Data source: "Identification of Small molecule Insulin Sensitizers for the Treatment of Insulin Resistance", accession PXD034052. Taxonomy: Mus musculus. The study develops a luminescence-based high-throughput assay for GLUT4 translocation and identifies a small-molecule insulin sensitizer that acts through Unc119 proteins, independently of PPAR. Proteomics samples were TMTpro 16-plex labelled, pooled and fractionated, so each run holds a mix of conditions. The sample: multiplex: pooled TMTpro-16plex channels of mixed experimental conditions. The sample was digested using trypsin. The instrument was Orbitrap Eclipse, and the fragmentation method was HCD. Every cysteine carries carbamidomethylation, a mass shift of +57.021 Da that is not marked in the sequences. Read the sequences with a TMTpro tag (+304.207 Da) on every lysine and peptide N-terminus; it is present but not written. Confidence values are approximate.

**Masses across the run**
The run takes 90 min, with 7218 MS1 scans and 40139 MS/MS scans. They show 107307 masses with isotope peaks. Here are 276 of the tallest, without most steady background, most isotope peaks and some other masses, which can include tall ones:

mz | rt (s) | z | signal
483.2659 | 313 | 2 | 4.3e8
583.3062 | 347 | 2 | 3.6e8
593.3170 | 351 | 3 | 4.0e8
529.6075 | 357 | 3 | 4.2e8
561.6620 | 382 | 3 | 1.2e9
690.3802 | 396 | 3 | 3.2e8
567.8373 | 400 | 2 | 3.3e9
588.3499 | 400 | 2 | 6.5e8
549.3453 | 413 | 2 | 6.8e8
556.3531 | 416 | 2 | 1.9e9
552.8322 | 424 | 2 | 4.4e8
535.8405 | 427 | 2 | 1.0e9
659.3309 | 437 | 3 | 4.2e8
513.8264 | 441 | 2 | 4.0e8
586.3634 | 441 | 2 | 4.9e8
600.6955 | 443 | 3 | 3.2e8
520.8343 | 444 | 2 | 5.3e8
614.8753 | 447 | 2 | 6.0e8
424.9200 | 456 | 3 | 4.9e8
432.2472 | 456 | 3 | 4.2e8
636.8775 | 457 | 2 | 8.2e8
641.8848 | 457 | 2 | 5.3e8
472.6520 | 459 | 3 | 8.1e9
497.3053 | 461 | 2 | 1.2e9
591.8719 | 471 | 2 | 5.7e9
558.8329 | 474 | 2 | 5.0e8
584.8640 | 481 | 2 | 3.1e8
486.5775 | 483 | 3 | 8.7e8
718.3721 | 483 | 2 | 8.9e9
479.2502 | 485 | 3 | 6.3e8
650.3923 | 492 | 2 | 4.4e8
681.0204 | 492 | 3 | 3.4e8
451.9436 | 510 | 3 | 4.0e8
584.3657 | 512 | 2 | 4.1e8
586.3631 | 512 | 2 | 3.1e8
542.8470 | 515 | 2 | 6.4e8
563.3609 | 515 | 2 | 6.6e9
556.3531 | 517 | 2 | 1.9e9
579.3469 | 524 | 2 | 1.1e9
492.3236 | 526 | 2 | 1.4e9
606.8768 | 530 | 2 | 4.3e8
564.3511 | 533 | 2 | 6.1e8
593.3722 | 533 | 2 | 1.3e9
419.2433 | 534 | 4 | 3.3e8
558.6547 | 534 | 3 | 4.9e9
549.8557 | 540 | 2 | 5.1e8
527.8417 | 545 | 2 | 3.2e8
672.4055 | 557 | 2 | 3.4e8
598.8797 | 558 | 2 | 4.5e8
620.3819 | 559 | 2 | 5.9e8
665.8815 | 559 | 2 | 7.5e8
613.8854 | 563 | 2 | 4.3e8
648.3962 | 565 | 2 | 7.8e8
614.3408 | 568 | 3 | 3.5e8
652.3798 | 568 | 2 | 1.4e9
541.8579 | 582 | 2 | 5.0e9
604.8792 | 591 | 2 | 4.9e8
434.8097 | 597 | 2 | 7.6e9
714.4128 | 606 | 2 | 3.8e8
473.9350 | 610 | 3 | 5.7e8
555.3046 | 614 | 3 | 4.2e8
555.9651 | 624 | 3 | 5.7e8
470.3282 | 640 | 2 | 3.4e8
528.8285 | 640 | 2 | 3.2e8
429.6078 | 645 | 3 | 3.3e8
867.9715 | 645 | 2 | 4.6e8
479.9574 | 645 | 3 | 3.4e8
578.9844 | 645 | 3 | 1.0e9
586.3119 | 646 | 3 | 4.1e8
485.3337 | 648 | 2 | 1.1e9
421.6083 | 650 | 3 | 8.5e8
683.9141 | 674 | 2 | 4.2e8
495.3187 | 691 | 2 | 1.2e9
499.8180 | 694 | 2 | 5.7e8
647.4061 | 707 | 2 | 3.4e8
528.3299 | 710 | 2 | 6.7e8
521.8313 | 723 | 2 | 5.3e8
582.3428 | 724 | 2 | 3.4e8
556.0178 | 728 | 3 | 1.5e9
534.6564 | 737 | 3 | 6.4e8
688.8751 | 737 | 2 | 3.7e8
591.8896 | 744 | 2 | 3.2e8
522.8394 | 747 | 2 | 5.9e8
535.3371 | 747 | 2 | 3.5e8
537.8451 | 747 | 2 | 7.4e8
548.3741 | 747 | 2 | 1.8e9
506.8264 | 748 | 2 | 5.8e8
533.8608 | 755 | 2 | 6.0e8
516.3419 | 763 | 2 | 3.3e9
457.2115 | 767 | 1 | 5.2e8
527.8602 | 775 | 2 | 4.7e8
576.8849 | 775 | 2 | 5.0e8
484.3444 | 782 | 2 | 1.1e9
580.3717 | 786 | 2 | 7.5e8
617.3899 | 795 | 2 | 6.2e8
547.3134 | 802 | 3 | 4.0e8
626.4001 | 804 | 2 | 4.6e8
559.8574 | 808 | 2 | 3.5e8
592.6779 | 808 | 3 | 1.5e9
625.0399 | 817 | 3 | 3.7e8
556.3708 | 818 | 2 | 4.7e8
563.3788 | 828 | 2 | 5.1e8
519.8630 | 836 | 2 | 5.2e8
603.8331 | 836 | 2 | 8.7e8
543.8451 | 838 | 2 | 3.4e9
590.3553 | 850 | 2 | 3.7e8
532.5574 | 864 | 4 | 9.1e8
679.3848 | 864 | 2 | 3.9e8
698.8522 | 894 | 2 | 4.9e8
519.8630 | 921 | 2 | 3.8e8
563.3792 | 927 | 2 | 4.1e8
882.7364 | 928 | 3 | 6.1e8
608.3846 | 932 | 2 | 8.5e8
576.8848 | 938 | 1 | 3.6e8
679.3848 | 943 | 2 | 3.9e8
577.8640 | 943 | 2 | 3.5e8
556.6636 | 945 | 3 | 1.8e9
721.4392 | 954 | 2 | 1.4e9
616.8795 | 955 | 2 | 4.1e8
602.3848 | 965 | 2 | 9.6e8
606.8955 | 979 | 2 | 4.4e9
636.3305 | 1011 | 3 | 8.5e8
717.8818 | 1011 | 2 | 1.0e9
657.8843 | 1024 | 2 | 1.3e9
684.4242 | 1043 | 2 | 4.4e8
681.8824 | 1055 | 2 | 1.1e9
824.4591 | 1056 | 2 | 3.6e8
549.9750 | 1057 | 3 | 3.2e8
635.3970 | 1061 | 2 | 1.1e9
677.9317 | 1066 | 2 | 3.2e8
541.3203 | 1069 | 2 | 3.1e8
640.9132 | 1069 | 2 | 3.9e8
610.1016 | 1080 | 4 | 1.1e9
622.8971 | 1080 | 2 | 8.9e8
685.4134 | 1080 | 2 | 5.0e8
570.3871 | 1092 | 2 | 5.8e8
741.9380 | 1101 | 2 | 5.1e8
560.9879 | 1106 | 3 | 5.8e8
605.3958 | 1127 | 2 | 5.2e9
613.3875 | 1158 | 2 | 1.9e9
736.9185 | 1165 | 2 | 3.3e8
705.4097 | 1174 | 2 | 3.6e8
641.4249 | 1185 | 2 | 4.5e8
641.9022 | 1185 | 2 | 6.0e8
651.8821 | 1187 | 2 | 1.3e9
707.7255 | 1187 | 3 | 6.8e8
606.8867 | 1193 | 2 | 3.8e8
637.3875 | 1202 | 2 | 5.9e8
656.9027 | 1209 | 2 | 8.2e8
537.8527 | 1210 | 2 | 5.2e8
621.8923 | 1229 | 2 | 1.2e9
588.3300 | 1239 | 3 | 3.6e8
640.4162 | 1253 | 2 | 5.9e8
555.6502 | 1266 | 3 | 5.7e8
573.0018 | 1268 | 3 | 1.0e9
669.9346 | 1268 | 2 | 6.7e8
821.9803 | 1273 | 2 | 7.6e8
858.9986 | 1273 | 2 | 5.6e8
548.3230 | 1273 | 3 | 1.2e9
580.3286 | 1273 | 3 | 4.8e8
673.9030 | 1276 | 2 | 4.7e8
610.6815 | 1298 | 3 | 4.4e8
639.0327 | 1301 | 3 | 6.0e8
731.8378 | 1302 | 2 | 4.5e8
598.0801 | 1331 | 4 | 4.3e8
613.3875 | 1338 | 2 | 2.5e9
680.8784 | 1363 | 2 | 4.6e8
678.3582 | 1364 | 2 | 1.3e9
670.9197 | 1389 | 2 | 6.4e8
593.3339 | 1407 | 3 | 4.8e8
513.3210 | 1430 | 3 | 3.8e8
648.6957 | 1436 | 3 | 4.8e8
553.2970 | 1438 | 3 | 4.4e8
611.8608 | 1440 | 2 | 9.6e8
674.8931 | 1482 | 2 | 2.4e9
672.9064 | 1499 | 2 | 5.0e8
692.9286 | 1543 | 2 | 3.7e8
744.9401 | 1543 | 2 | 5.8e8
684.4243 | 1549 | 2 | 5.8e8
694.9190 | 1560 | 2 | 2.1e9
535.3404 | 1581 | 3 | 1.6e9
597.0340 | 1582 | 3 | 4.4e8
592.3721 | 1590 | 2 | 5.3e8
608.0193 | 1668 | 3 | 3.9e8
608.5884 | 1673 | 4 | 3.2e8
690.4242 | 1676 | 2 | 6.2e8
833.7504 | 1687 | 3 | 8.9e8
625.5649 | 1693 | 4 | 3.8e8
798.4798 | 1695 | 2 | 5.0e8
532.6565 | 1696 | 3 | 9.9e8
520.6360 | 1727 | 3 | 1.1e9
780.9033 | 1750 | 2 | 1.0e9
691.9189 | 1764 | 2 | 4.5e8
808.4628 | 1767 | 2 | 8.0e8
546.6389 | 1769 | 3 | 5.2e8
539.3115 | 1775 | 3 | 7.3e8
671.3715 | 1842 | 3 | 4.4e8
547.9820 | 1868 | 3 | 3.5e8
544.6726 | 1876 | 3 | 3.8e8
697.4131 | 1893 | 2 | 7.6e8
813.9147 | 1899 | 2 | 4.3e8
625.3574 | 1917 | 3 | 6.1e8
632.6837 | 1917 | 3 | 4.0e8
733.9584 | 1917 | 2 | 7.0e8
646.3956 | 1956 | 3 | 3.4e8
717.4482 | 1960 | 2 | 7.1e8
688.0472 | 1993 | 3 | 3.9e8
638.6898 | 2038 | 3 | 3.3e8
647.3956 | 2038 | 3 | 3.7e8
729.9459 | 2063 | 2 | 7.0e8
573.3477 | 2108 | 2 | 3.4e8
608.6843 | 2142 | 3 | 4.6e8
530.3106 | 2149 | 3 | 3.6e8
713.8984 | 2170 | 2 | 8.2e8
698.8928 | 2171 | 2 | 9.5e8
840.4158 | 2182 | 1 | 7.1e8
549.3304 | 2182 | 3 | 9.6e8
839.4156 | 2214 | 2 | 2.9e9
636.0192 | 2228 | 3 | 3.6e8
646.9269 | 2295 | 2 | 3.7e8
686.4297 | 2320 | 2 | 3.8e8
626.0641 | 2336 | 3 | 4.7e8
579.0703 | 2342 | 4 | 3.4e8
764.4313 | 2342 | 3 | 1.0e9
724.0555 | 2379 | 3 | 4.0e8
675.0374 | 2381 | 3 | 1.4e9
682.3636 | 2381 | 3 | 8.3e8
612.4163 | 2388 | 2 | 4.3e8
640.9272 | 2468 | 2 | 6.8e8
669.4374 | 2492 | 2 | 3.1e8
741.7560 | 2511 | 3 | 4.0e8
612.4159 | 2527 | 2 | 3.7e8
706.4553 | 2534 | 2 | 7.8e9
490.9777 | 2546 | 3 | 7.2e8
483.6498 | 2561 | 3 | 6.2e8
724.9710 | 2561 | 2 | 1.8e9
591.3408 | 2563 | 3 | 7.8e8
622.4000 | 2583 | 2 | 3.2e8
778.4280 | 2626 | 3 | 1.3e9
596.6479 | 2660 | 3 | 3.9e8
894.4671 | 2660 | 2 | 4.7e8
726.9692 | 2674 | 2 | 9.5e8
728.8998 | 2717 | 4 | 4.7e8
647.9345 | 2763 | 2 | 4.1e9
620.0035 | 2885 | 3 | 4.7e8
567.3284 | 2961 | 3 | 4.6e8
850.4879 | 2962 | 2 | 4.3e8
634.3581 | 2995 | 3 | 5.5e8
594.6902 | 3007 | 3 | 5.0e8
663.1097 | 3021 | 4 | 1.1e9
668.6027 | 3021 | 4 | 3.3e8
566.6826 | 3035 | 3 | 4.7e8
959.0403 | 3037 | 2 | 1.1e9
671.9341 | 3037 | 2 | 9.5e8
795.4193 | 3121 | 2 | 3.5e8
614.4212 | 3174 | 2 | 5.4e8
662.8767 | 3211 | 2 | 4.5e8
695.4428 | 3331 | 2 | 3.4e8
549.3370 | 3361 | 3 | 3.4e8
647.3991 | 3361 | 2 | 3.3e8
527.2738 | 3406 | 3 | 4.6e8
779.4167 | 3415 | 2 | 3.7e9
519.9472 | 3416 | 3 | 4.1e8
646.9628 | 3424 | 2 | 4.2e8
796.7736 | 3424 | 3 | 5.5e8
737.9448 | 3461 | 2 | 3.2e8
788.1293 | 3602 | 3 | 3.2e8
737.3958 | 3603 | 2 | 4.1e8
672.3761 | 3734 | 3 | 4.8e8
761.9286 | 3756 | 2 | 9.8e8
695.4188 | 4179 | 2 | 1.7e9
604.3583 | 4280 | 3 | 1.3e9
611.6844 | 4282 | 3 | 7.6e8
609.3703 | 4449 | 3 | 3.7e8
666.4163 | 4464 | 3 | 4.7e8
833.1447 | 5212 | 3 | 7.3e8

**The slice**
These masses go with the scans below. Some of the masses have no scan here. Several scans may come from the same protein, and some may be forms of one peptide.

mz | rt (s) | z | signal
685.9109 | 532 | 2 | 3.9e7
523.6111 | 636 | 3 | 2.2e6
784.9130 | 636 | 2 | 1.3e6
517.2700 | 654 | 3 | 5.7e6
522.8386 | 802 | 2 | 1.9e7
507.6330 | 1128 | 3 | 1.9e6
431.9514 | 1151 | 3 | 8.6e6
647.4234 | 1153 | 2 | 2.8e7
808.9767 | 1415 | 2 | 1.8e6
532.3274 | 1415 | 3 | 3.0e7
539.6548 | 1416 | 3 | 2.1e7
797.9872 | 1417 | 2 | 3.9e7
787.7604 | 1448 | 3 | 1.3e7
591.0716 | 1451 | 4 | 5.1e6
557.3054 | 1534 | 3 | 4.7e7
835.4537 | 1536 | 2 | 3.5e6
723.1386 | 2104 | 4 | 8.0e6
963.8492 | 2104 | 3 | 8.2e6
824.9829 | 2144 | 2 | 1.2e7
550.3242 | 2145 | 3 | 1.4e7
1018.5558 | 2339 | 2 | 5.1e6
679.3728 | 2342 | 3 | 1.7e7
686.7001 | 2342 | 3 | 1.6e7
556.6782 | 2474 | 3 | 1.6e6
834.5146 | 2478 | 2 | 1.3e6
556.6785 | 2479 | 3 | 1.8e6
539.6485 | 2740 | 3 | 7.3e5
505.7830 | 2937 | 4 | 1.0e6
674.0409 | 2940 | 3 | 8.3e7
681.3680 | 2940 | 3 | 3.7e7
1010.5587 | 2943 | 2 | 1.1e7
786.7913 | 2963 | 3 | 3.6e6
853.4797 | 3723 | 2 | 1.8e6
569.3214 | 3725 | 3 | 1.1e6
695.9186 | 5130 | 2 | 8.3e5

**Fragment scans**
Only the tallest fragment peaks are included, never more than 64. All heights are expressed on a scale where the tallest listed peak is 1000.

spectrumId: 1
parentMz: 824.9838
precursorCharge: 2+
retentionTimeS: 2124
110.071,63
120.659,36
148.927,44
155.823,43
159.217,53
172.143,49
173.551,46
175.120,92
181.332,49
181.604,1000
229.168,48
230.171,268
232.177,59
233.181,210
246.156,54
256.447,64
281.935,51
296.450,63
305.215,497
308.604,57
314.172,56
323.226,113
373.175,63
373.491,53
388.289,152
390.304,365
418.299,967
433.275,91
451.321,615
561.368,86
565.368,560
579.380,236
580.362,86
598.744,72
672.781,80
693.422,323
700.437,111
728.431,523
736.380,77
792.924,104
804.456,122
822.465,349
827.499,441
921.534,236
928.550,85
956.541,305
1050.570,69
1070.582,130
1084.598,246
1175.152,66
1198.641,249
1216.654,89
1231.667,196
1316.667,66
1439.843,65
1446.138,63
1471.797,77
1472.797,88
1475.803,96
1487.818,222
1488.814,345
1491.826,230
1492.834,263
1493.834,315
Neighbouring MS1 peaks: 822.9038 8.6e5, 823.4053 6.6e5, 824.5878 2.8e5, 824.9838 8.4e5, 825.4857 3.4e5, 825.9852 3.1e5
Fragment ions: 451.321 [y1] | 579.380 [y2] | 693.422 [y3] | 822.465 [y4] | 921.534 [y5] | 1084.598 [y6] | 1231.667 [y7] | 418.299 [b1] | 565.368 [b2] | 728.431 [b3] | 827.499 [b4] | 956.541 [b5] | 1070.582 [b6] | 1198.641 [b7] | 561.368 [y2-H2O] | 804.456 [y4-H2O] | 390.304 [a1] | 700.437 [a3] | 928.550 [a5] | 305.215 [cleaved tag]
Top hit: IFYVENQK
Confidence: confident, 99%
Not ruled out: none close

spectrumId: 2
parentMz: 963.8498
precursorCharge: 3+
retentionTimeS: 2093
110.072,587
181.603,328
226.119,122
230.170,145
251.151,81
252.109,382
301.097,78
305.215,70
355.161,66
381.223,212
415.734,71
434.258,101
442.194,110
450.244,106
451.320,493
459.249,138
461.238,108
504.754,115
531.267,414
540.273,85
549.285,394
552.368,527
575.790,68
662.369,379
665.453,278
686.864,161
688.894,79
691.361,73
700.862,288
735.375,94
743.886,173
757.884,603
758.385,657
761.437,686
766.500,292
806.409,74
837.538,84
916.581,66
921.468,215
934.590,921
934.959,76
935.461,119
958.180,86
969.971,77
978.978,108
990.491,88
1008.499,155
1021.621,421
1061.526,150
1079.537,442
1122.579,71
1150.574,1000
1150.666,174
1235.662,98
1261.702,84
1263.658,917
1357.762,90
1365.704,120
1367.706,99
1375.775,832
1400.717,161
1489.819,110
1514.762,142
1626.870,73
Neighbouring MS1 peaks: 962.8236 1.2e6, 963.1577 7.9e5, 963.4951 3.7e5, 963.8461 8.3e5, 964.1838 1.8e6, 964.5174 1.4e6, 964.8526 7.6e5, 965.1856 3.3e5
Fragment ions: 451.320 [y1] | 552.368 [y2] | 665.453 [y3] | 766.500 [y4] | 837.538 [y5] | 934.590 [y6] | 1021.621 [y7] | 1150.666 [y8] | 1375.775 [y10] | 1489.819 [y11] | 1626.870 [y12] | 434.258 [b1] | 549.285 [b2] | 662.369 [b3] | 761.437 [b4] | 921.468 [b5] | 1008.499 [b6] | 1079.537 [b7] | 1150.574 [b8] | 1263.658 [b9] | 1400.717 [b10] | 700.862 [b10(2+)] | 1514.762 [b11] | 757.884 [b11(2+)] | 806.409 [b12(2+)] | 934.959 [b14(2+)] | 916.581 [y6-H2O] | 1261.702 [y9-NH3] | 1357.762 [y10-H2O] | 990.491 [b6-H2O] | 1061.526 [b7-H2O] | 969.971 [b15-NH3(2+)] | 1122.579 [a8] | 1235.662 [a9] | 958.180 [precursor-NH3(3+)] | 226.119 [internal PQ] | 251.151 [internal LH] | 252.109 [internal HN] | 355.161 [internal PQE] | 442.194 [internal PQES] | 110.072 [immonium H] | 305.215 [cleaved tag] | 758.385 [b11(2+) 13C] | 935.461 [b14(2+) 13C]
Top hit: EDLVCSAALHNPQESPATLTK
Confidence: confident, 99%
Not ruled out: none close

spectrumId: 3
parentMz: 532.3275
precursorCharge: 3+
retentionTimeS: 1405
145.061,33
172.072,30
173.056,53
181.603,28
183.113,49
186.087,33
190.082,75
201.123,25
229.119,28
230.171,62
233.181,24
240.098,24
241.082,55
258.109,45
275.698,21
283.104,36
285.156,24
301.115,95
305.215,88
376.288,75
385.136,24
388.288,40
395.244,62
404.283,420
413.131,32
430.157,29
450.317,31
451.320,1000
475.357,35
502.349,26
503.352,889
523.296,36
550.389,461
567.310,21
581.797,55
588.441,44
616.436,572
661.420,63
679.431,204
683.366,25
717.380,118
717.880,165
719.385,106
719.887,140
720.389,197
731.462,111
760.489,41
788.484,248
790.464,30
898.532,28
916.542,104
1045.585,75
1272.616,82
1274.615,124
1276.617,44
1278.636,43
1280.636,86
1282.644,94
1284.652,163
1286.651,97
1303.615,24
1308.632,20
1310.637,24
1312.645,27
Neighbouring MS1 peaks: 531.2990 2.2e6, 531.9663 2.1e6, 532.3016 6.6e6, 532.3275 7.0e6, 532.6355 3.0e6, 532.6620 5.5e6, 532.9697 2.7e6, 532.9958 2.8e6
Fragment ions: 451.320 [y1] | 679.431 [y3] | 404.283 [b1] | 503.352 [b2] | 616.436 [b3] | 788.484 [b5] | 916.542 [b6] | 661.420 [y3-H2O] | 790.464 [y4-NH3] | 395.244 [y4-H2O(2+)] | 898.532 [b6-H2O] | 376.288 [a1] | 475.357 [a2] | 588.441 [a3] | 760.489 [a5] | 145.061 [internal GD-CO] | 173.056 [internal GD] | 201.123 [internal DL-CO] | 229.119 [internal DL] | 301.115 [internal GDQ] | 305.215 [cleaved tag]
Top hit: VVLGDQDLK
Confidence: probable, 95%
Not ruled out: none close

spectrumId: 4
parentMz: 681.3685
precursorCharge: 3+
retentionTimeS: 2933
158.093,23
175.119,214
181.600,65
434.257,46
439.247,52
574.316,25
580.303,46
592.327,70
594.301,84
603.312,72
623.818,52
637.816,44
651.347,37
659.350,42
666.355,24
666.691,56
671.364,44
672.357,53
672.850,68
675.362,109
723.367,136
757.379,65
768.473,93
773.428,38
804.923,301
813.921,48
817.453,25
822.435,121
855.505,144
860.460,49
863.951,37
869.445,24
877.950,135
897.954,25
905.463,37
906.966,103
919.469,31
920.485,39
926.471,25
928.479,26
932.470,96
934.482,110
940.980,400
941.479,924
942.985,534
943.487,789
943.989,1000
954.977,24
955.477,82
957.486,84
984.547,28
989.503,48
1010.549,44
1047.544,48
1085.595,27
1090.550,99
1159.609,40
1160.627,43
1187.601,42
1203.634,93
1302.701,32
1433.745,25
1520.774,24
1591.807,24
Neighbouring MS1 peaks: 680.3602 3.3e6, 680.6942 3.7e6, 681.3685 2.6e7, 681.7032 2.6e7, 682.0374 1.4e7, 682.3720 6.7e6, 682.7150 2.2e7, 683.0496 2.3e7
Fragment ions: no ion series assigned
Top hit: unidentified

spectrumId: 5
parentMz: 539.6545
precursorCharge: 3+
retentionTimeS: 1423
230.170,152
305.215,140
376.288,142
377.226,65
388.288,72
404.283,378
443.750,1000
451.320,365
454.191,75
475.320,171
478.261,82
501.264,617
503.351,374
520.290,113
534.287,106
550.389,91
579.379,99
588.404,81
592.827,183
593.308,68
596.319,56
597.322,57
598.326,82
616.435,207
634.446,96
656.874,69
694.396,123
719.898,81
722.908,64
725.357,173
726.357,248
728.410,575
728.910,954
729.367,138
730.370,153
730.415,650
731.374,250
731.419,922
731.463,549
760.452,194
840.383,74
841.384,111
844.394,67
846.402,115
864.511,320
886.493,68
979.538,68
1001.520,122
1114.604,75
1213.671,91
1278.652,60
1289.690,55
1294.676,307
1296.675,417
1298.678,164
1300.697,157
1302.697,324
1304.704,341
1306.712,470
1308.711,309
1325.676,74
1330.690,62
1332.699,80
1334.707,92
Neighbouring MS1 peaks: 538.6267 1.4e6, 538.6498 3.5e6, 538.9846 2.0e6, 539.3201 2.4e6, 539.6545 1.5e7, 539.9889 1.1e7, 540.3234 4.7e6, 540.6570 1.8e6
Relative to scan 3, the neutral mass is about 21.98 Da heavier. The peaks in common include that scan's b1, b2, b3 and y1.
Fragment ions: 451.320 [y1] | 1001.520 [y6] | 501.264 [y6(2+)] | 1114.604 [y7] | 1213.671 [y8] | 404.283 [b1] | 503.351 [b2] | 616.435 [b3] | 376.288 [a1] | 305.215 [cleaved tag]
Top hit: VVLGDQDLK plus a sodium ion in place of a proton (+21.982 Da), site not determined
Confidence: probable, 85%
Not ruled out: none close

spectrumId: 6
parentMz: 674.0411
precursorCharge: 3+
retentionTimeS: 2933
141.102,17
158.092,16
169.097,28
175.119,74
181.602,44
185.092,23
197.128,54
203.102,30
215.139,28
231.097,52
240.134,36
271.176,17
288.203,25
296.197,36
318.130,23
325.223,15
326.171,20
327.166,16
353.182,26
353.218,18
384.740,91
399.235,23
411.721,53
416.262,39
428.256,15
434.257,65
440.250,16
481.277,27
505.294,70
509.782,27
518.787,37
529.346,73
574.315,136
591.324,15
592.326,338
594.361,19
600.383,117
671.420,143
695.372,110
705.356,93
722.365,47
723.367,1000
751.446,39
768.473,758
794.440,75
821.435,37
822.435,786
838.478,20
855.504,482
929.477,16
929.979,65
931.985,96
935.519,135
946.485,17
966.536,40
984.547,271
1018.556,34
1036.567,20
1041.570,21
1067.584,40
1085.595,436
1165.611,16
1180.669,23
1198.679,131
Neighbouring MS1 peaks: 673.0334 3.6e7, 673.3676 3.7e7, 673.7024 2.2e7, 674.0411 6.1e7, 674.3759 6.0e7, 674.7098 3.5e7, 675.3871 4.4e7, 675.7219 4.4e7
Fragment ions: 175.119 [y1] | 288.203 [y2] | 416.262 [y3] | 529.346 [y4] | 600.383 [y5] | 671.420 [y6] | 768.473 [y7] | 384.740 [y7(2+)] | 855.504 [y8] | 428.256 [y8(2+)] | 984.547 [y9] | 1085.595 [y10] | 1198.679 [y11] | 434.257 [b1] | 505.294 [b2] | 592.326 [b3] | 723.367 [b4] | 822.435 [b5] | 935.519 [b6] | 1036.567 [b7] | 1165.611 [b8] | 158.092 [y1-NH3] | 271.176 [y2-NH3] | 399.235 [y3-NH3] | 751.446 [y7-NH3] | 838.478 [y8-NH3] | 966.536 [y9-H2O] | 1067.584 [y10-H2O] | 1180.669 [y11-H2O] | 591.324 [y11-NH3(2+)] | 574.315 [b3-H2O] | 705.356 [b4-H2O] | 1018.556 [b7-H2O] | 695.372 [a4] | 794.440 [a5] | 141.102 [internal PA-CO] | 169.097 [internal PA] | 185.092 [internal SP] | 197.128 [internal IT-H2O] | 203.102 [internal TE-CO] | 215.139 [internal IT] | 231.097 [internal TE] | 240.134 [internal PAA] | 318.130 [internal TES] | 327.166 [internal SPAA] | 353.218 [internal PAAL] | 481.277 [internal PAALQ] | 594.361 [internal PAALQL]
Top hit: EASMVITESPAALQLR
Confidence: confident, 99%
Not ruled out: none close

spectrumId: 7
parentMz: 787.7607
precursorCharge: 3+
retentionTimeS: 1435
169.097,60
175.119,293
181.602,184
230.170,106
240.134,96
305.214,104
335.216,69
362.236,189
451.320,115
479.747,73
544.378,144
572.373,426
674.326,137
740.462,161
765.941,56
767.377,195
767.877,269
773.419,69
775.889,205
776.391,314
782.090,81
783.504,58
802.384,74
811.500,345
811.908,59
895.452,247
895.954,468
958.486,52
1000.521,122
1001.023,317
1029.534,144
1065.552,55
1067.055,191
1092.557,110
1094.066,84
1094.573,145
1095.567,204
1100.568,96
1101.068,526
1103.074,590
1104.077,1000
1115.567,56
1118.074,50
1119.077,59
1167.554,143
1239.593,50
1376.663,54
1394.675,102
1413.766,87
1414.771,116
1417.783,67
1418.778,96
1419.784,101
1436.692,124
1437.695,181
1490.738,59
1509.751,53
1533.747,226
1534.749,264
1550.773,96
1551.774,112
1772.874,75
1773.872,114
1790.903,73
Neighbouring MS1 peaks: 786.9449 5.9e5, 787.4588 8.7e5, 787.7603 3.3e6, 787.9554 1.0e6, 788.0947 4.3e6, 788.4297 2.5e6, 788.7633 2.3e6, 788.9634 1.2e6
Fragment ions: 175.119 [y1] | 674.326 [y5] | 802.384 [y6] | 958.486 [y7] | 479.747 [y7(2+)] | 1550.773 [y13] | 775.889 [y13(2+)] | 895.452 [y16(2+)] | 1000.521 [y18(2+)] | 362.236 [b1] | 572.373 [b3] | 740.462 [b5] | 811.500 [b6] | 1167.554 [y9-NH3] | 1436.692 [y12-NH3] | 1533.747 [y13-NH3] | 767.377 [y13-NH3(2+)] | 1772.874 [y16-NH3] | 544.378 [a3] | 783.504 [a6] | 782.090 [precursor-NH3(3+)] | 240.134 [internal PAA] | 305.214 [cleaved tag] | 767.877 [y13-NH3(2+) 13C] | 776.391 [y13(2+) 13C] | 895.954 [y16(2+) 13C] | 1437.695 [y12-NH3 13C] | 1534.749 [y13-NH3 13C] | 1551.774 [y13 13C] | 1773.872 [y16-NH3 13C]
Top hit: GPLPAAPPTAPERQPSWER
Confidence: probable, 90%
Not ruled out: none close

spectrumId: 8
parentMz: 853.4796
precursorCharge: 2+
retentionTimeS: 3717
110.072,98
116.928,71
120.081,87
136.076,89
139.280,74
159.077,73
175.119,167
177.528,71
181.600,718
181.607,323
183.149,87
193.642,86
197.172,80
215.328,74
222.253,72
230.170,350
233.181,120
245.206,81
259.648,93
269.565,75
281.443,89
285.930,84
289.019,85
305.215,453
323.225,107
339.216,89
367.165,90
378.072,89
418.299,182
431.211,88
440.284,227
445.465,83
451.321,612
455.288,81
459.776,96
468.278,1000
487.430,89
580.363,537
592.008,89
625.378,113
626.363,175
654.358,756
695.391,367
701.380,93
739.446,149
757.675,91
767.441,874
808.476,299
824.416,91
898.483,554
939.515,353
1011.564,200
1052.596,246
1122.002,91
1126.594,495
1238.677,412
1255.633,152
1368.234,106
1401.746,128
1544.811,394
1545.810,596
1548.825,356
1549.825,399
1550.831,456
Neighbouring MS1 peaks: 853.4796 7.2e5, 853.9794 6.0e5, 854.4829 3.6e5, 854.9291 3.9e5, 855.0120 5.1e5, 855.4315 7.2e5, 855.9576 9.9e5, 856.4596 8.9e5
Fragment ions: 451.321 [y1] | 580.363 [y2] | 695.391 [y3] | 808.476 [y4] | 939.515 [y5] | 1052.596 [y6] | 1238.677 [y7] | 468.278 [b1] | 654.358 [b2] | 767.441 [b3] | 898.483 [b4] | 1011.564 [b5] | 1126.594 [b6] | 1255.633 [b7] | 440.284 [a1] | 626.363 [a2] | 739.446 [a3] | 431.211 [internal WLM] | 136.076 [immonium Y] | 305.215 [cleaved tag]
Top hit: YWLMLDEK
Confidence: confident, 99%
Not ruled out: none close

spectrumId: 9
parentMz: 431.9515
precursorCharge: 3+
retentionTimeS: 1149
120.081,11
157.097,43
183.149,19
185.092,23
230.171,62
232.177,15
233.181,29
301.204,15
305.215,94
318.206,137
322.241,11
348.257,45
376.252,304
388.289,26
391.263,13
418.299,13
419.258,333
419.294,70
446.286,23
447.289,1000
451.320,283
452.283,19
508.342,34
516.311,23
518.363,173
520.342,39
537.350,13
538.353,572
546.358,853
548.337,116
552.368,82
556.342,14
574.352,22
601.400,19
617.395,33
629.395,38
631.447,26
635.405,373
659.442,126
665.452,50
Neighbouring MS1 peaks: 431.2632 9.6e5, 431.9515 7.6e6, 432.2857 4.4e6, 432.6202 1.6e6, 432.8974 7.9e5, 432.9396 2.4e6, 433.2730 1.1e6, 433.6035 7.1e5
Fragment ions: 451.320 [y1] | 538.353 [y2] | 635.405 [y3] | 318.206 [y3(2+)] | 376.252 [b1] | 447.289 [b2] | 546.358 [b3] | 659.442 [b4] | 520.342 [y2-H2O] | 617.395 [y3-H2O] | 348.257 [a1] | 419.294 [a2] | 518.363 [a3] | 631.447 [a4] | 157.097 [internal PS-CO] | 185.092 [internal PS] | 305.215 [cleaved tag]
Top hit: AAVLPSK
Confidence: confident, 99%
Not ruled out: none close

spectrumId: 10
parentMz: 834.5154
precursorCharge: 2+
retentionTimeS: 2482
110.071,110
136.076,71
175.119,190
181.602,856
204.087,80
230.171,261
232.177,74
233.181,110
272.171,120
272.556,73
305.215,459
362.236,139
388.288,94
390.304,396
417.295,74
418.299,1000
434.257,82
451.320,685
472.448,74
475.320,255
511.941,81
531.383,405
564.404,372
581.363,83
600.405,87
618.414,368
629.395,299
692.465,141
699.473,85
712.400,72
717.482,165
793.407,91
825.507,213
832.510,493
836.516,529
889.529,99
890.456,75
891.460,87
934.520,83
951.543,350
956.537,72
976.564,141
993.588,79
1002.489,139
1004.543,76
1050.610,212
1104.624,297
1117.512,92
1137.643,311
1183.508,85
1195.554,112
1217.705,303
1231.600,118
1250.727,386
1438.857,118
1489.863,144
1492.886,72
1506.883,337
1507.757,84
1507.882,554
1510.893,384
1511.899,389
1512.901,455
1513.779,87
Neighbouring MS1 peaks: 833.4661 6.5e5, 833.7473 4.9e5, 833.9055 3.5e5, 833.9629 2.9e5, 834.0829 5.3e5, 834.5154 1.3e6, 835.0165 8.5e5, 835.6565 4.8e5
Fragment ions: 451.320 [y1] | 564.404 [y2] | 692.465 [y3] | 836.516 [y5] | 951.543 [y6] | 1050.610 [y7] | 1137.643 [y8] | 1250.727 [y9] | 418.299 [b1] | 531.383 [b2] | 618.414 [b3] | 717.482 [b4] | 832.510 [b5] | 889.529 [b6] | 976.564 [b7] | 1104.624 [b8] | 1217.705 [b9] | 934.520 [y6-NH3] | 600.405 [b3-H2O] | 699.473 [b4-H2O] | 390.304 [a1] | 825.507 [precursor-H2O(2+)] | 305.215 [cleaved tag]
Top hit: ILSVDGSQLK
Confidence: confident, 99%
Not ruled out: none close

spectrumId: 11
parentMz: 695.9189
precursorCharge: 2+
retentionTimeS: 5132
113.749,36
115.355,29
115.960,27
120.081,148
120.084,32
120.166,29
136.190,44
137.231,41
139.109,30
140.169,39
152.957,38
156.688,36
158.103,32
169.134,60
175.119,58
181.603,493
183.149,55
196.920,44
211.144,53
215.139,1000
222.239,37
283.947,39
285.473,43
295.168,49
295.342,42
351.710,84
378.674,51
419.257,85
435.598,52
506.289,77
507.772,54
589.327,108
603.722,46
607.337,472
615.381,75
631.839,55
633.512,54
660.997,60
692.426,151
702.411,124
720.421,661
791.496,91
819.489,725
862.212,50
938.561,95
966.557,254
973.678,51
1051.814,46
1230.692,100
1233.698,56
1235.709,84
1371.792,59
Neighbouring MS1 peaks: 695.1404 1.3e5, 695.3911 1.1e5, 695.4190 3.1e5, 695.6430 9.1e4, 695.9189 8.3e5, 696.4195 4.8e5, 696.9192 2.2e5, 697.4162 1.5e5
Fragment ions: 215.139 [y2] | 419.257 [b1] | 506.289 [b2] | 607.337 [b3] | 720.421 [b4] | 819.489 [b5] | 966.557 [b6] | 589.327 [b3-H2O] | 702.411 [b4-H2O] | 692.426 [a4] | 791.496 [a5] | 938.561 [a6] | 183.149 [internal PL-CO] | 211.144 [internal PL] | 120.081 [immonium F]
Top hit: NSTIVFPLPV
Confidence: confident, 99%
Not ruled out: none close

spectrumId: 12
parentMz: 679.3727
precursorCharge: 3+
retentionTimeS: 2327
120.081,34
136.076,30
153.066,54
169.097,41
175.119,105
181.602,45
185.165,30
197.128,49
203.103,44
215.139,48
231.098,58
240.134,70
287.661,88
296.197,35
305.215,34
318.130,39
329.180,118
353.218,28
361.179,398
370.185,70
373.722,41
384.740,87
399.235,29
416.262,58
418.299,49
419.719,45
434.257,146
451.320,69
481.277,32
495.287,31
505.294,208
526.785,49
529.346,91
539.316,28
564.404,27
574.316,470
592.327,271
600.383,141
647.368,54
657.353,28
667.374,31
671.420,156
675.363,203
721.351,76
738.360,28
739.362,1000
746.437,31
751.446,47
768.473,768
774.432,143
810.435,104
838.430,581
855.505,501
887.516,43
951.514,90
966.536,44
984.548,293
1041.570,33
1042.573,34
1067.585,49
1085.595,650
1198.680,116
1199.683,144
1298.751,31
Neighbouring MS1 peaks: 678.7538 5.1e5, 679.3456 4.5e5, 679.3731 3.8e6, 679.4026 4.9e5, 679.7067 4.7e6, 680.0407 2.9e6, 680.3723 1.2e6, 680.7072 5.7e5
Compared with scan 6, the neutral mass is about 15.99 Da heavier. The peaks in common include that scan's y5, y6, y7, y7(2+), y8, y9, y10 and y11. Moved by the same mass: that scan's b4 to 739.362, b5 to 838.430, b6 to 951.514.
Fragment ions: 175.119 [y1] | 416.262 [y3] | 529.346 [y4] | 600.383 [y5] | 671.420 [y6] | 768.473 [y7] | 384.740 [y7(2+)] | 855.505 [y8] | 984.548 [y9] | 1085.595 [y10] | 1198.680 [y11] | 434.257 [b1] | 505.294 [b2] | 592.327 [b3] | 739.362 [b4] | 838.430 [b5] | 951.514 [b6] | 399.235 [y3-NH3] | 751.446 [y7-NH3] | 966.536 [y9-H2O] | 1067.585 [y10-H2O] | 574.316 [b3-H2O] | 675.363 [b4-CH4SO] | 721.351 [b4-H2O] | 774.432 [b5-CH4SO] | 887.516 [b6-CH4SO] | 810.435 [a5] | 169.097 [internal PA] | 197.128 [internal IT-H2O] | 203.103 [internal TE-CO] | 215.139 [internal IT] | 231.098 [internal TE] | 240.134 [internal PAA] | 318.130 [internal TES] | 353.218 [internal PAAL] | 481.277 [internal PAALQ] | 305.215 [cleaved tag] | 1199.683 [y11 13C]
Top hit: EASM[Oxidation]VITESPAALQLR
Confidence: confident, 99%
Not ruled out: none close

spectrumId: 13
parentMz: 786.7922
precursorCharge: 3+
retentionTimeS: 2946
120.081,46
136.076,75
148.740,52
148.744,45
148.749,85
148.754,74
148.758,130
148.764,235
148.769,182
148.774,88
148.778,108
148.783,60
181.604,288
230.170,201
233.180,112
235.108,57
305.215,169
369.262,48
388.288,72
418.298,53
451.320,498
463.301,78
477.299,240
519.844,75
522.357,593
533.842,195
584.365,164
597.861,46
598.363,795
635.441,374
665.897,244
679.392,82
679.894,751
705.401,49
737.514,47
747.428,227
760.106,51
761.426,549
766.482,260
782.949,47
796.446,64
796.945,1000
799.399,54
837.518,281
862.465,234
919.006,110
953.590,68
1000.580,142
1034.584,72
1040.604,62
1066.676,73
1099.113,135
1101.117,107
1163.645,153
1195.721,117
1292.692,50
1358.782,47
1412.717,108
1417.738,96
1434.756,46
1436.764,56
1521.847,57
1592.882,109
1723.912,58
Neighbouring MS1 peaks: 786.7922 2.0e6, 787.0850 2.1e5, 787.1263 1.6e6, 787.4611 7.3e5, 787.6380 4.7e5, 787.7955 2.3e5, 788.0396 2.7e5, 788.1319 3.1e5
Fragment ions: 451.320 [y1] | 522.357 [y2] | 635.441 [y3] | 766.482 [y4] | 837.518 [y5] | 1000.580 [y6] | 1163.645 [y7] | 1292.692 [y8] | 737.514 [b1] | 369.262 [b1(2+)] | 953.590 [b3] | 477.299 [b3(2+)] | 1066.676 [b4] | 533.842 [b4(2+)] | 1195.721 [b5] | 598.363 [b5(2+)] | 1358.782 [b6] | 679.894 [b6(2+)] | 1521.847 [b7] | 761.426 [b7(2+)] | 1592.882 [b8] | 796.945 [b8(2+)] | 1723.912 [b9] | 862.465 [b9(2+)] | 919.006 [b10(2+)] | 235.108 [internal YA] | 136.076 [immonium Y] | 305.215 [cleaved tag]
Top hit: KSEIEYYAMLAK
Confidence: confident, 99%
Not ruled out: none close

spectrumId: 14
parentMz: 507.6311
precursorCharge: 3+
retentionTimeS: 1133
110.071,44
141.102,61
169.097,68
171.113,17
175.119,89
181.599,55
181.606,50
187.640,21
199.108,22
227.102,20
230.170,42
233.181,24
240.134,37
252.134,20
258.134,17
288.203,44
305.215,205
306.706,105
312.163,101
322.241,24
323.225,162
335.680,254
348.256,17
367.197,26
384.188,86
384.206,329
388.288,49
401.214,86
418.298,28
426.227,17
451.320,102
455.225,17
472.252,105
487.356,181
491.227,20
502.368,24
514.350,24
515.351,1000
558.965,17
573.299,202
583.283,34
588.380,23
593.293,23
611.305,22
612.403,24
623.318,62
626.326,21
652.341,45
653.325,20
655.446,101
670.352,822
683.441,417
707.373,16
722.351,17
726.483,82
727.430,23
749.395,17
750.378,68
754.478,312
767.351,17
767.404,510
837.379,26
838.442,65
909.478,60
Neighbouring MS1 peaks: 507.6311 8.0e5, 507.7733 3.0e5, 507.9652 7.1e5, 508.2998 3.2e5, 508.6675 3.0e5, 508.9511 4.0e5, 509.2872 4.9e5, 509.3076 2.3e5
Fragment ions: 175.119 [y1] | 401.214 [y3] | 472.252 [y4] | 573.299 [y5] | 670.352 [y6] | 335.680 [y6(2+)] | 767.404 [y7] | 384.206 [y7(2+)] | 838.442 [y8] | 909.478 [y9] | 515.351 [b2] | 612.403 [b3] | 683.441 [b4] | 754.478 [b5] | 384.188 [y3-NH3] | 455.225 [y4-NH3] | 652.341 [y6-H2O] | 653.325 [y6-NH3] | 749.395 [y7-H2O] | 750.378 [y7-NH3] | 487.356 [a2] | 655.446 [a4] | 726.483 [a5] | 141.102 [internal PA-CO] | 169.097 [internal PA] | 171.113 [internal PT-CO] | 199.108 [internal PT] | 227.102 [internal PE] | 240.134 [internal PAA] | 367.197 [internal APPT] | 593.293 [internal PPTAPE] | 305.215 [cleaved tag]
Top hit: PLPAAPPTAPER
Confidence: confident, 99%
Not ruled out: none close

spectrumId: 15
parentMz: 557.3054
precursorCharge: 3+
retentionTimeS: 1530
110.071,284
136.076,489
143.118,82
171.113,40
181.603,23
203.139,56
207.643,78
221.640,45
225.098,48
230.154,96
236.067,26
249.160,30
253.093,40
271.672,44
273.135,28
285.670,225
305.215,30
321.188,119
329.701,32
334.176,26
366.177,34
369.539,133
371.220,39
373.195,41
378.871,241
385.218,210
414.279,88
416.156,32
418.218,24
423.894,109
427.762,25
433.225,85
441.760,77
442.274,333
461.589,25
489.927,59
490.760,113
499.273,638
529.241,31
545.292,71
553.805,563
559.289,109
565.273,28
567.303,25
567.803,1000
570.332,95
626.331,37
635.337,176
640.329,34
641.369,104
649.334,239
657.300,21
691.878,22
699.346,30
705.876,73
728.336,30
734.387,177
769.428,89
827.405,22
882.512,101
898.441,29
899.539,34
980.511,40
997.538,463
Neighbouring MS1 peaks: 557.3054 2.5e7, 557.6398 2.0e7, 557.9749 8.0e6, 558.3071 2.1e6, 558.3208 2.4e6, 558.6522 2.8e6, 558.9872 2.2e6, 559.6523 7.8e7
Fragment ions: 203.139 [y2] | 442.274 [b1] | 221.640 [b1(2+)] | 570.332 [b2] | 285.670 [b2(2+)] | 641.369 [b3] | 321.188 [b3(2+)] | 769.428 [b4] | 385.218 [b4(2+)] | 882.512 [b5] | 441.760 [b5(2+)] | 997.538 [b6] | 499.273 [b6(2+)] | 567.803 [b7(2+)] | 649.334 [b8(2+)] | 705.876 [b9(2+)] | 734.387 [b10(2+)] | 980.511 [b6-NH3] | 490.760 [b6-NH3(2+)] | 559.289 [b7-NH3(2+)] | 640.329 [b8-H2O(2+)] | 414.279 [a1] | 143.118 [internal LG-CO] | 171.113 [internal LG] | 225.098 [internal DH-CO] | 253.093 [internal DH] | 334.176 [internal YLG] | 366.177 [internal IDH] | 416.156 [internal DHY] | 529.241 [internal IDHY] | 110.071 [immonium H] | 136.076 [immonium Y] | 305.215 [cleaved tag]
Top hit: HQAQIDHYLGLA
Confidence: confident, 99%
Not ruled out: none close

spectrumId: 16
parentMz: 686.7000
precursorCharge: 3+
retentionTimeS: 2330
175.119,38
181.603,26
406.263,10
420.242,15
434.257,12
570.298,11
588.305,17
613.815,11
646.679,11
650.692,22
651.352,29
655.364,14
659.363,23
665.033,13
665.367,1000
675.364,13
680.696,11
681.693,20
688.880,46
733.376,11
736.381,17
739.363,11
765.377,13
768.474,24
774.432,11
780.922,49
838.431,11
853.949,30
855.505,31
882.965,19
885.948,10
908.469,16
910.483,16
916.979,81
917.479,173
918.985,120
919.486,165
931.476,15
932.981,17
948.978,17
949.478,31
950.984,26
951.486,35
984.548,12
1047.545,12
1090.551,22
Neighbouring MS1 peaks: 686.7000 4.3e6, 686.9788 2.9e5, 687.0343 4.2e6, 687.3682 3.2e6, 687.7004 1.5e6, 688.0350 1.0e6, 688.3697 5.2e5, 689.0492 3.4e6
Fragment ions: 175.119 [y1] | 768.474 [y7] | 855.505 [y8] | 434.257 [b1] | 739.363 [b4] | 838.431 [b5] | 1090.551 [y10-NH3] | 675.364 [b4-CH4SO] | 774.432 [b5-CH4SO] | 406.263 [a1] | 665.367 [precursor-CH4SO(3+)] | 680.696 [precursor-H2O(3+)]
Top hit: EASM[Oxidation]VITESPAALQLR with a sodium ion in place of a proton (+21.982 Da); the site is not settled
Confidence: possible, 40%
Not ruled out: none close

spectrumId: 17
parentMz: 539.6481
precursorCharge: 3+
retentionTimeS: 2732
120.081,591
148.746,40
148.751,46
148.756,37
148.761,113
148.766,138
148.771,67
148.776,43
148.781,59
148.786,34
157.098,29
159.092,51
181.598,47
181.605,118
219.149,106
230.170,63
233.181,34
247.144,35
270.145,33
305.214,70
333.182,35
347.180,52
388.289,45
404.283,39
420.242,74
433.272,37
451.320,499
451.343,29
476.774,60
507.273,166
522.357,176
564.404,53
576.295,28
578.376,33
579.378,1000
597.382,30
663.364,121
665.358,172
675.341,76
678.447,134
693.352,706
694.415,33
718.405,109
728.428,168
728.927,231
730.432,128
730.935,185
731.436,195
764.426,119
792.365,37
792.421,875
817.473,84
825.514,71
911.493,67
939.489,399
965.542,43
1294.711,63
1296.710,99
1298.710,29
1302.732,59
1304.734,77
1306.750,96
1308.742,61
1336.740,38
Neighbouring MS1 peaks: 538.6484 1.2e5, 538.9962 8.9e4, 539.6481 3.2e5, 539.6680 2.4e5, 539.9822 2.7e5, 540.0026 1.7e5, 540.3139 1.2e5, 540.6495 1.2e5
Fragment ions: 451.320 [y1] | 522.357 [y2] | 579.378 [y3] | 678.447 [y4] | 825.514 [y5] | 420.242 [b1] | 507.273 [b2] | 693.352 [b3] | 792.421 [b4] | 939.489 [b5] | 675.341 [b3-H2O] | 665.358 [a3] | 764.426 [a4] | 911.493 [a5] | 157.098 [internal VG] | 219.149 [internal VF-CO] | 247.144 [internal VF] | 120.081 [immonium F] | 159.092 [immonium W] | 305.214 [cleaved tag]
Top hit: DSWVFVGAK
Confidence: confident, 99%
Not ruled out: none close

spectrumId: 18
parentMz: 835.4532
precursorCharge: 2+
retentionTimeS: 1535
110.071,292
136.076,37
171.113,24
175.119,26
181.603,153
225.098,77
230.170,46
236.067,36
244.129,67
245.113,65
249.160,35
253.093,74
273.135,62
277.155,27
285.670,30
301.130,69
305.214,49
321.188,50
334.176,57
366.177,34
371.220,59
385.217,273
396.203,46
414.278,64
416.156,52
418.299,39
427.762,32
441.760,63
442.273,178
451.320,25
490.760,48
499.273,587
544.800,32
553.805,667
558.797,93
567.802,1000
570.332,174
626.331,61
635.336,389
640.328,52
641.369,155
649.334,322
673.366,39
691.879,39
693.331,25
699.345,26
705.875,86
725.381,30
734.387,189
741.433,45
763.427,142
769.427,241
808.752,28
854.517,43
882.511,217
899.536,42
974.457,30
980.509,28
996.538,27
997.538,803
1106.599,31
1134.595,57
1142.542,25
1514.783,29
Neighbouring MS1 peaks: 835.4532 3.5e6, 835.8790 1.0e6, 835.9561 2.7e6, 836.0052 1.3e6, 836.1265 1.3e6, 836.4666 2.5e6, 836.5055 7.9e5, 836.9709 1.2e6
The same neutral mass as scan 15, at another charge and at about the same time. Shared peaks include scan 15's b4, b5, b6, b6(2+), b7(2+), b8(2+), b9(2+) and b10(2+).
Fragment ions: 673.366 [y6] | 442.273 [b1] | 570.332 [b2] | 641.369 [b3] | 769.427 [b4] | 882.511 [b5] | 997.538 [b6] | 499.273 [b6(2+)] | 1134.595 [b7] | 567.802 [b7(2+)] | 649.334 [b8(2+)] | 705.875 [b9(2+)] | 734.387 [b10(2+)] | 980.509 [b6-NH3] | 490.760 [b6-NH3(2+)] | 558.797 [b7-H2O(2+)] | 640.328 [b8-H2O(2+)] | 725.381 [b10-H2O(2+)] | 414.278 [a1] | 741.433 [a4] | 854.517 [a5] | 1106.599 [a7] | 171.113 [internal LG] | 225.098 [internal DH-CO] | 249.160 [internal YL-CO] | 253.093 [internal DH] | 273.135 [internal HY-CO] | 277.155 [internal YL] | 301.130 [internal HY] | 334.176 [internal YLG] | 366.177 [internal IDH] | 416.156 [internal DHY] | 110.071 [immonium H] | 136.076 [immonium Y] | 305.214 [cleaved tag]
Top hit: HQAQIDHYLGLA
Confidence: confident, 99%
Not ruled out: none close

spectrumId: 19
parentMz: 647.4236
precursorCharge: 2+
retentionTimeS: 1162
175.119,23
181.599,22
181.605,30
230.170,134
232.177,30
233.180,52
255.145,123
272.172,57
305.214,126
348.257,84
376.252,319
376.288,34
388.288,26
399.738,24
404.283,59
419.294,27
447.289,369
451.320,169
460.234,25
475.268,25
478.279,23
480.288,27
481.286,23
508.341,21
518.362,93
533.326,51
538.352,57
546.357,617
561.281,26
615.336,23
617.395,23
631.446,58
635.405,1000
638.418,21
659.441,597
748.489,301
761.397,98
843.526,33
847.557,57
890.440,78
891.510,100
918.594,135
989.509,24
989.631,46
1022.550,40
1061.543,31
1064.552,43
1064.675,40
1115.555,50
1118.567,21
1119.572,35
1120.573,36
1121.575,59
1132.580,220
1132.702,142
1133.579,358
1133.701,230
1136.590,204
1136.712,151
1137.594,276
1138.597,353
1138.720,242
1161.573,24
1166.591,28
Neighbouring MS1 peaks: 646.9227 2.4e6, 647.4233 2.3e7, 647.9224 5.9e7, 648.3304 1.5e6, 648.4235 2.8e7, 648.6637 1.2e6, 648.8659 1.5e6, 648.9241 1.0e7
The same neutral mass as scan 9, in a different charge state and at about the same time. Shared peaks include scan 9's b1, b2, b3, b4, y1, y2 and y3.
Fragment ions: 451.320 [y1] | 538.352 [y2] | 635.405 [y3] | 748.489 [y4] | 847.557 [y5] | 918.594 [y6] | 376.252 [b1] | 447.289 [b2] | 546.357 [b3] | 659.441 [b4] | 843.526 [b6] | 617.395 [y3-H2O] | 348.257 [a1] | 419.294 [a2] | 518.362 [a3] | 631.446 [a4] | 638.418 [precursor-H2O(2+)] | 305.214 [cleaved tag]
Top hit: AAVLPSK
Confidence: confident, 99%
Not ruled out: none close

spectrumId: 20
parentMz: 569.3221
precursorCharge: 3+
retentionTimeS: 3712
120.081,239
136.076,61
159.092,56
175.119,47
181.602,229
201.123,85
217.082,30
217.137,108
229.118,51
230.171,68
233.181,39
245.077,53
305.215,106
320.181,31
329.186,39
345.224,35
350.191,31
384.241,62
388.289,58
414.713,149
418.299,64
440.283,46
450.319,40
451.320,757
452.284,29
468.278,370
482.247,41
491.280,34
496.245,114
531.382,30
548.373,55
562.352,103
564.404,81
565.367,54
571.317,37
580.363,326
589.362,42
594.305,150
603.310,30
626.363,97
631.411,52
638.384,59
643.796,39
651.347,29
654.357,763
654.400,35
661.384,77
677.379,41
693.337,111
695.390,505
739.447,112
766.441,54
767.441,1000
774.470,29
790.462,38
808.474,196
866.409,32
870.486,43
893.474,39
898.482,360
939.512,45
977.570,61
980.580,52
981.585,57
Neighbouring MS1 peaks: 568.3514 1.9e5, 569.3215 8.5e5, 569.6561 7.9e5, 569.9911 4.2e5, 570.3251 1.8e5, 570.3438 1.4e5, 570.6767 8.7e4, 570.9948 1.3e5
The same neutral mass as scan 8, at another charge and at about the same time. The peaks in common include that scan's b2, b3, b4, y1, y2, y3, y4 and y5.
Fragment ions: 451.320 [y1] | 580.363 [y2] | 695.390 [y3] | 808.474 [y4] | 939.512 [y5] | 468.278 [b1] | 654.357 [b2] | 767.441 [b3] | 898.482 [b4] | 562.352 [y2-H2O] | 677.379 [y3-H2O] | 790.462 [y4-H2O] | 440.283 [a1] | 626.363 [a2] | 739.447 [a3] | 870.486 [a4] | 201.123 [internal LD-CO] | 217.082 [internal DE-CO] | 229.118 [internal LD] | 245.077 [internal DE] | 136.076 [immonium Y] | 159.092 [immonium W] | 305.215 [cleaved tag]
Top hit: YWLMLDEK
Confidence: confident, 99%
Not ruled out: none close

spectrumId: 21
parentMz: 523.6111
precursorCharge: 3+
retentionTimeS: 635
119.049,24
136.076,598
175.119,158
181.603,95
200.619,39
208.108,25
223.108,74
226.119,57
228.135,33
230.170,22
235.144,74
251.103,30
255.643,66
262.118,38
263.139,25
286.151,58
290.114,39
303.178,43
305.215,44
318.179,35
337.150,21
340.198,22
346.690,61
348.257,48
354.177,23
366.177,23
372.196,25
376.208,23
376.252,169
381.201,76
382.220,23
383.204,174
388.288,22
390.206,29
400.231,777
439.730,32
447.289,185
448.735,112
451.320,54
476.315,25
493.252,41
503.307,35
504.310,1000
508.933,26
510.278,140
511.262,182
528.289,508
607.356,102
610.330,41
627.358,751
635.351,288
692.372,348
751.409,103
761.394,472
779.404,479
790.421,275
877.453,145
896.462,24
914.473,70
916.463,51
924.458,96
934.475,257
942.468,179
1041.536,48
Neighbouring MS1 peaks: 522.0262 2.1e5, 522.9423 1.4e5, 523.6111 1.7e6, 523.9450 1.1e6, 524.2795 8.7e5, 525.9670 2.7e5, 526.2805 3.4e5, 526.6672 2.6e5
Fragment ions: 175.119 [y1] | 303.178 [y2] | 400.231 [y3] | 200.619 [y3(2+)] | 528.289 [y4] | 627.358 [y5] | 790.421 [y6] | 877.453 [y7] | 934.475 [y8] | 376.252 [b1] | 447.289 [b2] | 504.310 [b3] | 635.351 [b4] | 692.372 [b5] | 779.404 [b6] | 942.468 [b7] | 1041.536 [b8] | 286.151 [y2-NH3] | 382.220 [y3-H2O] | 383.204 [y3-NH3] | 510.278 [y4-H2O] | 511.262 [y4-NH3] | 610.330 [y5-NH3] | 916.463 [y8-H2O] | 761.394 [b6-H2O] | 924.458 [b7-H2O] | 348.257 [a1] | 476.315 [a3] | 607.356 [a4] | 751.409 [a6] | 914.473 [a7] | 223.108 [internal SY-CO] | 226.119 [internal QP] | 228.135 [internal VQ] | 235.144 [internal YV-CO] | 251.103 [internal SY] | 263.139 [internal YV] | 354.177 [internal QPQ] | 136.076 [immonium Y] | 305.215 [cleaved tag]
Top hit: AAGMGSYVQPQR
Confidence: confident, 99%
Not ruled out: none close

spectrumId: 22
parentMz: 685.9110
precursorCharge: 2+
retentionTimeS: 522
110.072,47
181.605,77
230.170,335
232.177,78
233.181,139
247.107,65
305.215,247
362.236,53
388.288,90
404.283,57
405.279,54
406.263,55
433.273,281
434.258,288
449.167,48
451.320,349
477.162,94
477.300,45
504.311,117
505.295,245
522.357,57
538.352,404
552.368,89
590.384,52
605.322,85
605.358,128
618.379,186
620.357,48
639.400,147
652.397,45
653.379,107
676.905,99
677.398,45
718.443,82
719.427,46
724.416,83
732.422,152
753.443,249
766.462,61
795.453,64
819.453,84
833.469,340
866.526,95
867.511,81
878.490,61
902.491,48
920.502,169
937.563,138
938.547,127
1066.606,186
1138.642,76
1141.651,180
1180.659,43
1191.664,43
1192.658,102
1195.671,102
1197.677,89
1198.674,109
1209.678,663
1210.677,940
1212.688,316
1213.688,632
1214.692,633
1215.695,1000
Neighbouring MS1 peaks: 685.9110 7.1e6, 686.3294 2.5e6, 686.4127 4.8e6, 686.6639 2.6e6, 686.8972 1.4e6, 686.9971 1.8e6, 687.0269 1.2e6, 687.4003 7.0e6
Fragment ions: 451.320 [y1] | 538.352 [y2] | 639.400 [y3] | 753.443 [y4] | 866.526 [y5] | 937.563 [y6] | 434.258 [b1] | 505.295 [b2] | 618.379 [b3] | 732.422 [b4] | 833.469 [b5] | 920.502 [b6] | 902.491 [b6-H2O] | 406.263 [a1] | 477.300 [a2] | 590.384 [a3] | 676.905 [precursor-H2O(2+)] | 677.398 [precursor-NH3(2+)] | 305.215 [cleaved tag]
Top hit: EAINTSK
Confidence: confident, 98%
Not ruled out: none close

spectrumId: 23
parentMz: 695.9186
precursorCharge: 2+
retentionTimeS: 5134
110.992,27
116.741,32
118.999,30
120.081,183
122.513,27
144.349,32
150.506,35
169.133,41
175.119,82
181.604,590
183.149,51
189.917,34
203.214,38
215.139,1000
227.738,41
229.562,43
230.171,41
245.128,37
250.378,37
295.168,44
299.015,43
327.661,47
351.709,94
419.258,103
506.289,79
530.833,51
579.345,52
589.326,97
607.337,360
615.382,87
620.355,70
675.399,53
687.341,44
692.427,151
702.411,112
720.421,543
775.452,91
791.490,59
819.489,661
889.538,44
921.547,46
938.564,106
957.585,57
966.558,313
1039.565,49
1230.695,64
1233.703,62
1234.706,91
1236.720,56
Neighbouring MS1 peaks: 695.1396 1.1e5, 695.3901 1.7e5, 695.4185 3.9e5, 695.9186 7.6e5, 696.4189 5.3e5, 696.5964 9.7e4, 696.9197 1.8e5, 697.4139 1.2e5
Same precursor as scan 11 and at about the same time. Shared peaks include scan 11's b1, b2, b3, b4, b5, b6 and y2.
Fragment ions: 215.139 [y2] | 419.258 [b1] | 506.289 [b2] | 607.337 [b3] | 720.421 [b4] | 819.489 [b5] | 966.558 [b6] | 589.326 [b3-H2O] | 702.411 [b4-H2O] | 579.345 [a3] | 692.427 [a4] | 791.490 [a5] | 938.564 [a6] | 245.128 [internal FP] | 120.081 [immonium F]
Top hit: NSTIVFPLPV
Confidence: confident, 99%
Not ruled out: none close

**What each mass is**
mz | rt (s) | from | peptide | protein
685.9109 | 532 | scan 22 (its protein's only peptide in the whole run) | EAINTSK | Snap29 (rests on one peptide)
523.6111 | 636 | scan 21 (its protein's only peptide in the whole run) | AAGMGSYVQPQR | Znf593 (rests on one peptide)
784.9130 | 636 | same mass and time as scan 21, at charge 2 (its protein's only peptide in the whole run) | AAGMGSYVQPQR | Znf593 (rests on one peptide)
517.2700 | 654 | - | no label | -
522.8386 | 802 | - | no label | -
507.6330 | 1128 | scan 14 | PLPAAPPTAPER | Rtn4
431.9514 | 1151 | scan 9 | AAVLPSK | Rtn4
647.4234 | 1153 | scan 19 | AAVLPSK | Rtn4
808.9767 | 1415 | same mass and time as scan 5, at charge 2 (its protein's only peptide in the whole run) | VVLGDQDLK and a sodium ion in place of a proton (+21.982 Da), position not fixed by the fragments | Habp2 (rests on one peptide)
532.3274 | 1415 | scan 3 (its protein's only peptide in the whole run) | VVLGDQDLK | Habp2 (rests on one peptide)
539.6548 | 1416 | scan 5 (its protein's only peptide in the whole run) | VVLGDQDLK with a sodium ion in place of a proton (+21.982 Da); the site is not settled | Habp2 (rests on one peptide)
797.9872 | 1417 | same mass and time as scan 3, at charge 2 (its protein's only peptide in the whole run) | VVLGDQDLK | Habp2 (rests on one peptide)
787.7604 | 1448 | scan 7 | GPLPAAPPTAPERQPSWER | Rtn4
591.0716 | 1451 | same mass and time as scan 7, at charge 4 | GPLPAAPPTAPERQPSWER | Rtn4
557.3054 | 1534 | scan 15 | HQAQIDHYLGLA | Rtn4
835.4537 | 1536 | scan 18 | HQAQIDHYLGLA | Rtn4
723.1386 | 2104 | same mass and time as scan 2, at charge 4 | EDLVCSAALHNPQESPATLTK | Rtn4
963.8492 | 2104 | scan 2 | EDLVCSAALHNPQESPATLTK | Rtn4
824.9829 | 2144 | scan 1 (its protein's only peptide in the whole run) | IFYVENQK | Phax (rests on one peptide)
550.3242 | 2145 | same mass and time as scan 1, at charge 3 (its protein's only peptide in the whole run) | IFYVENQK | Phax (rests on one peptide)
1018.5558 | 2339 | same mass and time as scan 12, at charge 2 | EASM[Oxidation]VITESPAALQLR | Stom
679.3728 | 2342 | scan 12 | EASM[Oxidation]VITESPAALQLR | Stom
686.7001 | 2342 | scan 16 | EASM[Oxidation]VITESPAALQLR and a sodium ion in place of a proton (+21.982 Da), position not fixed by the fragments (only a guess) | Stom, if the peptide is right
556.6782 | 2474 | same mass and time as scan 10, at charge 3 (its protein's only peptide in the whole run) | ILSVDGSQLK | Lrig1 (rests on one peptide)
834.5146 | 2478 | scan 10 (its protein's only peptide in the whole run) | ILSVDGSQLK | Lrig1 (rests on one peptide)
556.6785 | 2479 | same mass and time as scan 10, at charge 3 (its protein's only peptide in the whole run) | ILSVDGSQLK | Lrig1 (rests on one peptide)
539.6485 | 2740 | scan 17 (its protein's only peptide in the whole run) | DSWVFVGAK | Fam3a (or a close relative) (rests on one peptide)
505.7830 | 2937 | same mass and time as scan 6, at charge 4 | EASMVITESPAALQLR | Stom
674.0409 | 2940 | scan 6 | EASMVITESPAALQLR | Stom
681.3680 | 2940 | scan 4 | no label | -
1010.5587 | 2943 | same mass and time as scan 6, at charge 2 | EASMVITESPAALQLR | Stom
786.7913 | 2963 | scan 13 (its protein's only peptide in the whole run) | KSEIEYYAMLAK | Rpl30 (rests on one peptide)
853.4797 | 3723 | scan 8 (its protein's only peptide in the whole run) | YWLMLDEK | Ptges2 (rests on one peptide)
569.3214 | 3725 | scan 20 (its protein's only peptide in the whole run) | YWLMLDEK | Ptges2 (rests on one peptide)
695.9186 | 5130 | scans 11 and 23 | NSTIVFPLPV | Stom

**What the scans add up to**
- Scans 2, 7, 9, 14, 15, 18 and 19: 5 peptides of Reticulon-4 (Rtn4, Q99P72). These scans cover residues 90-108, 121-127, 315-335 and 1128-1139 of its 1162 residues.
- Scans 6, 11, 12 and 23: 2 peptides of Stomatin (Stom, P54116). These scans cover residues 236-251 and 264-273 of its 284 residues. Scan 16 may belong here too.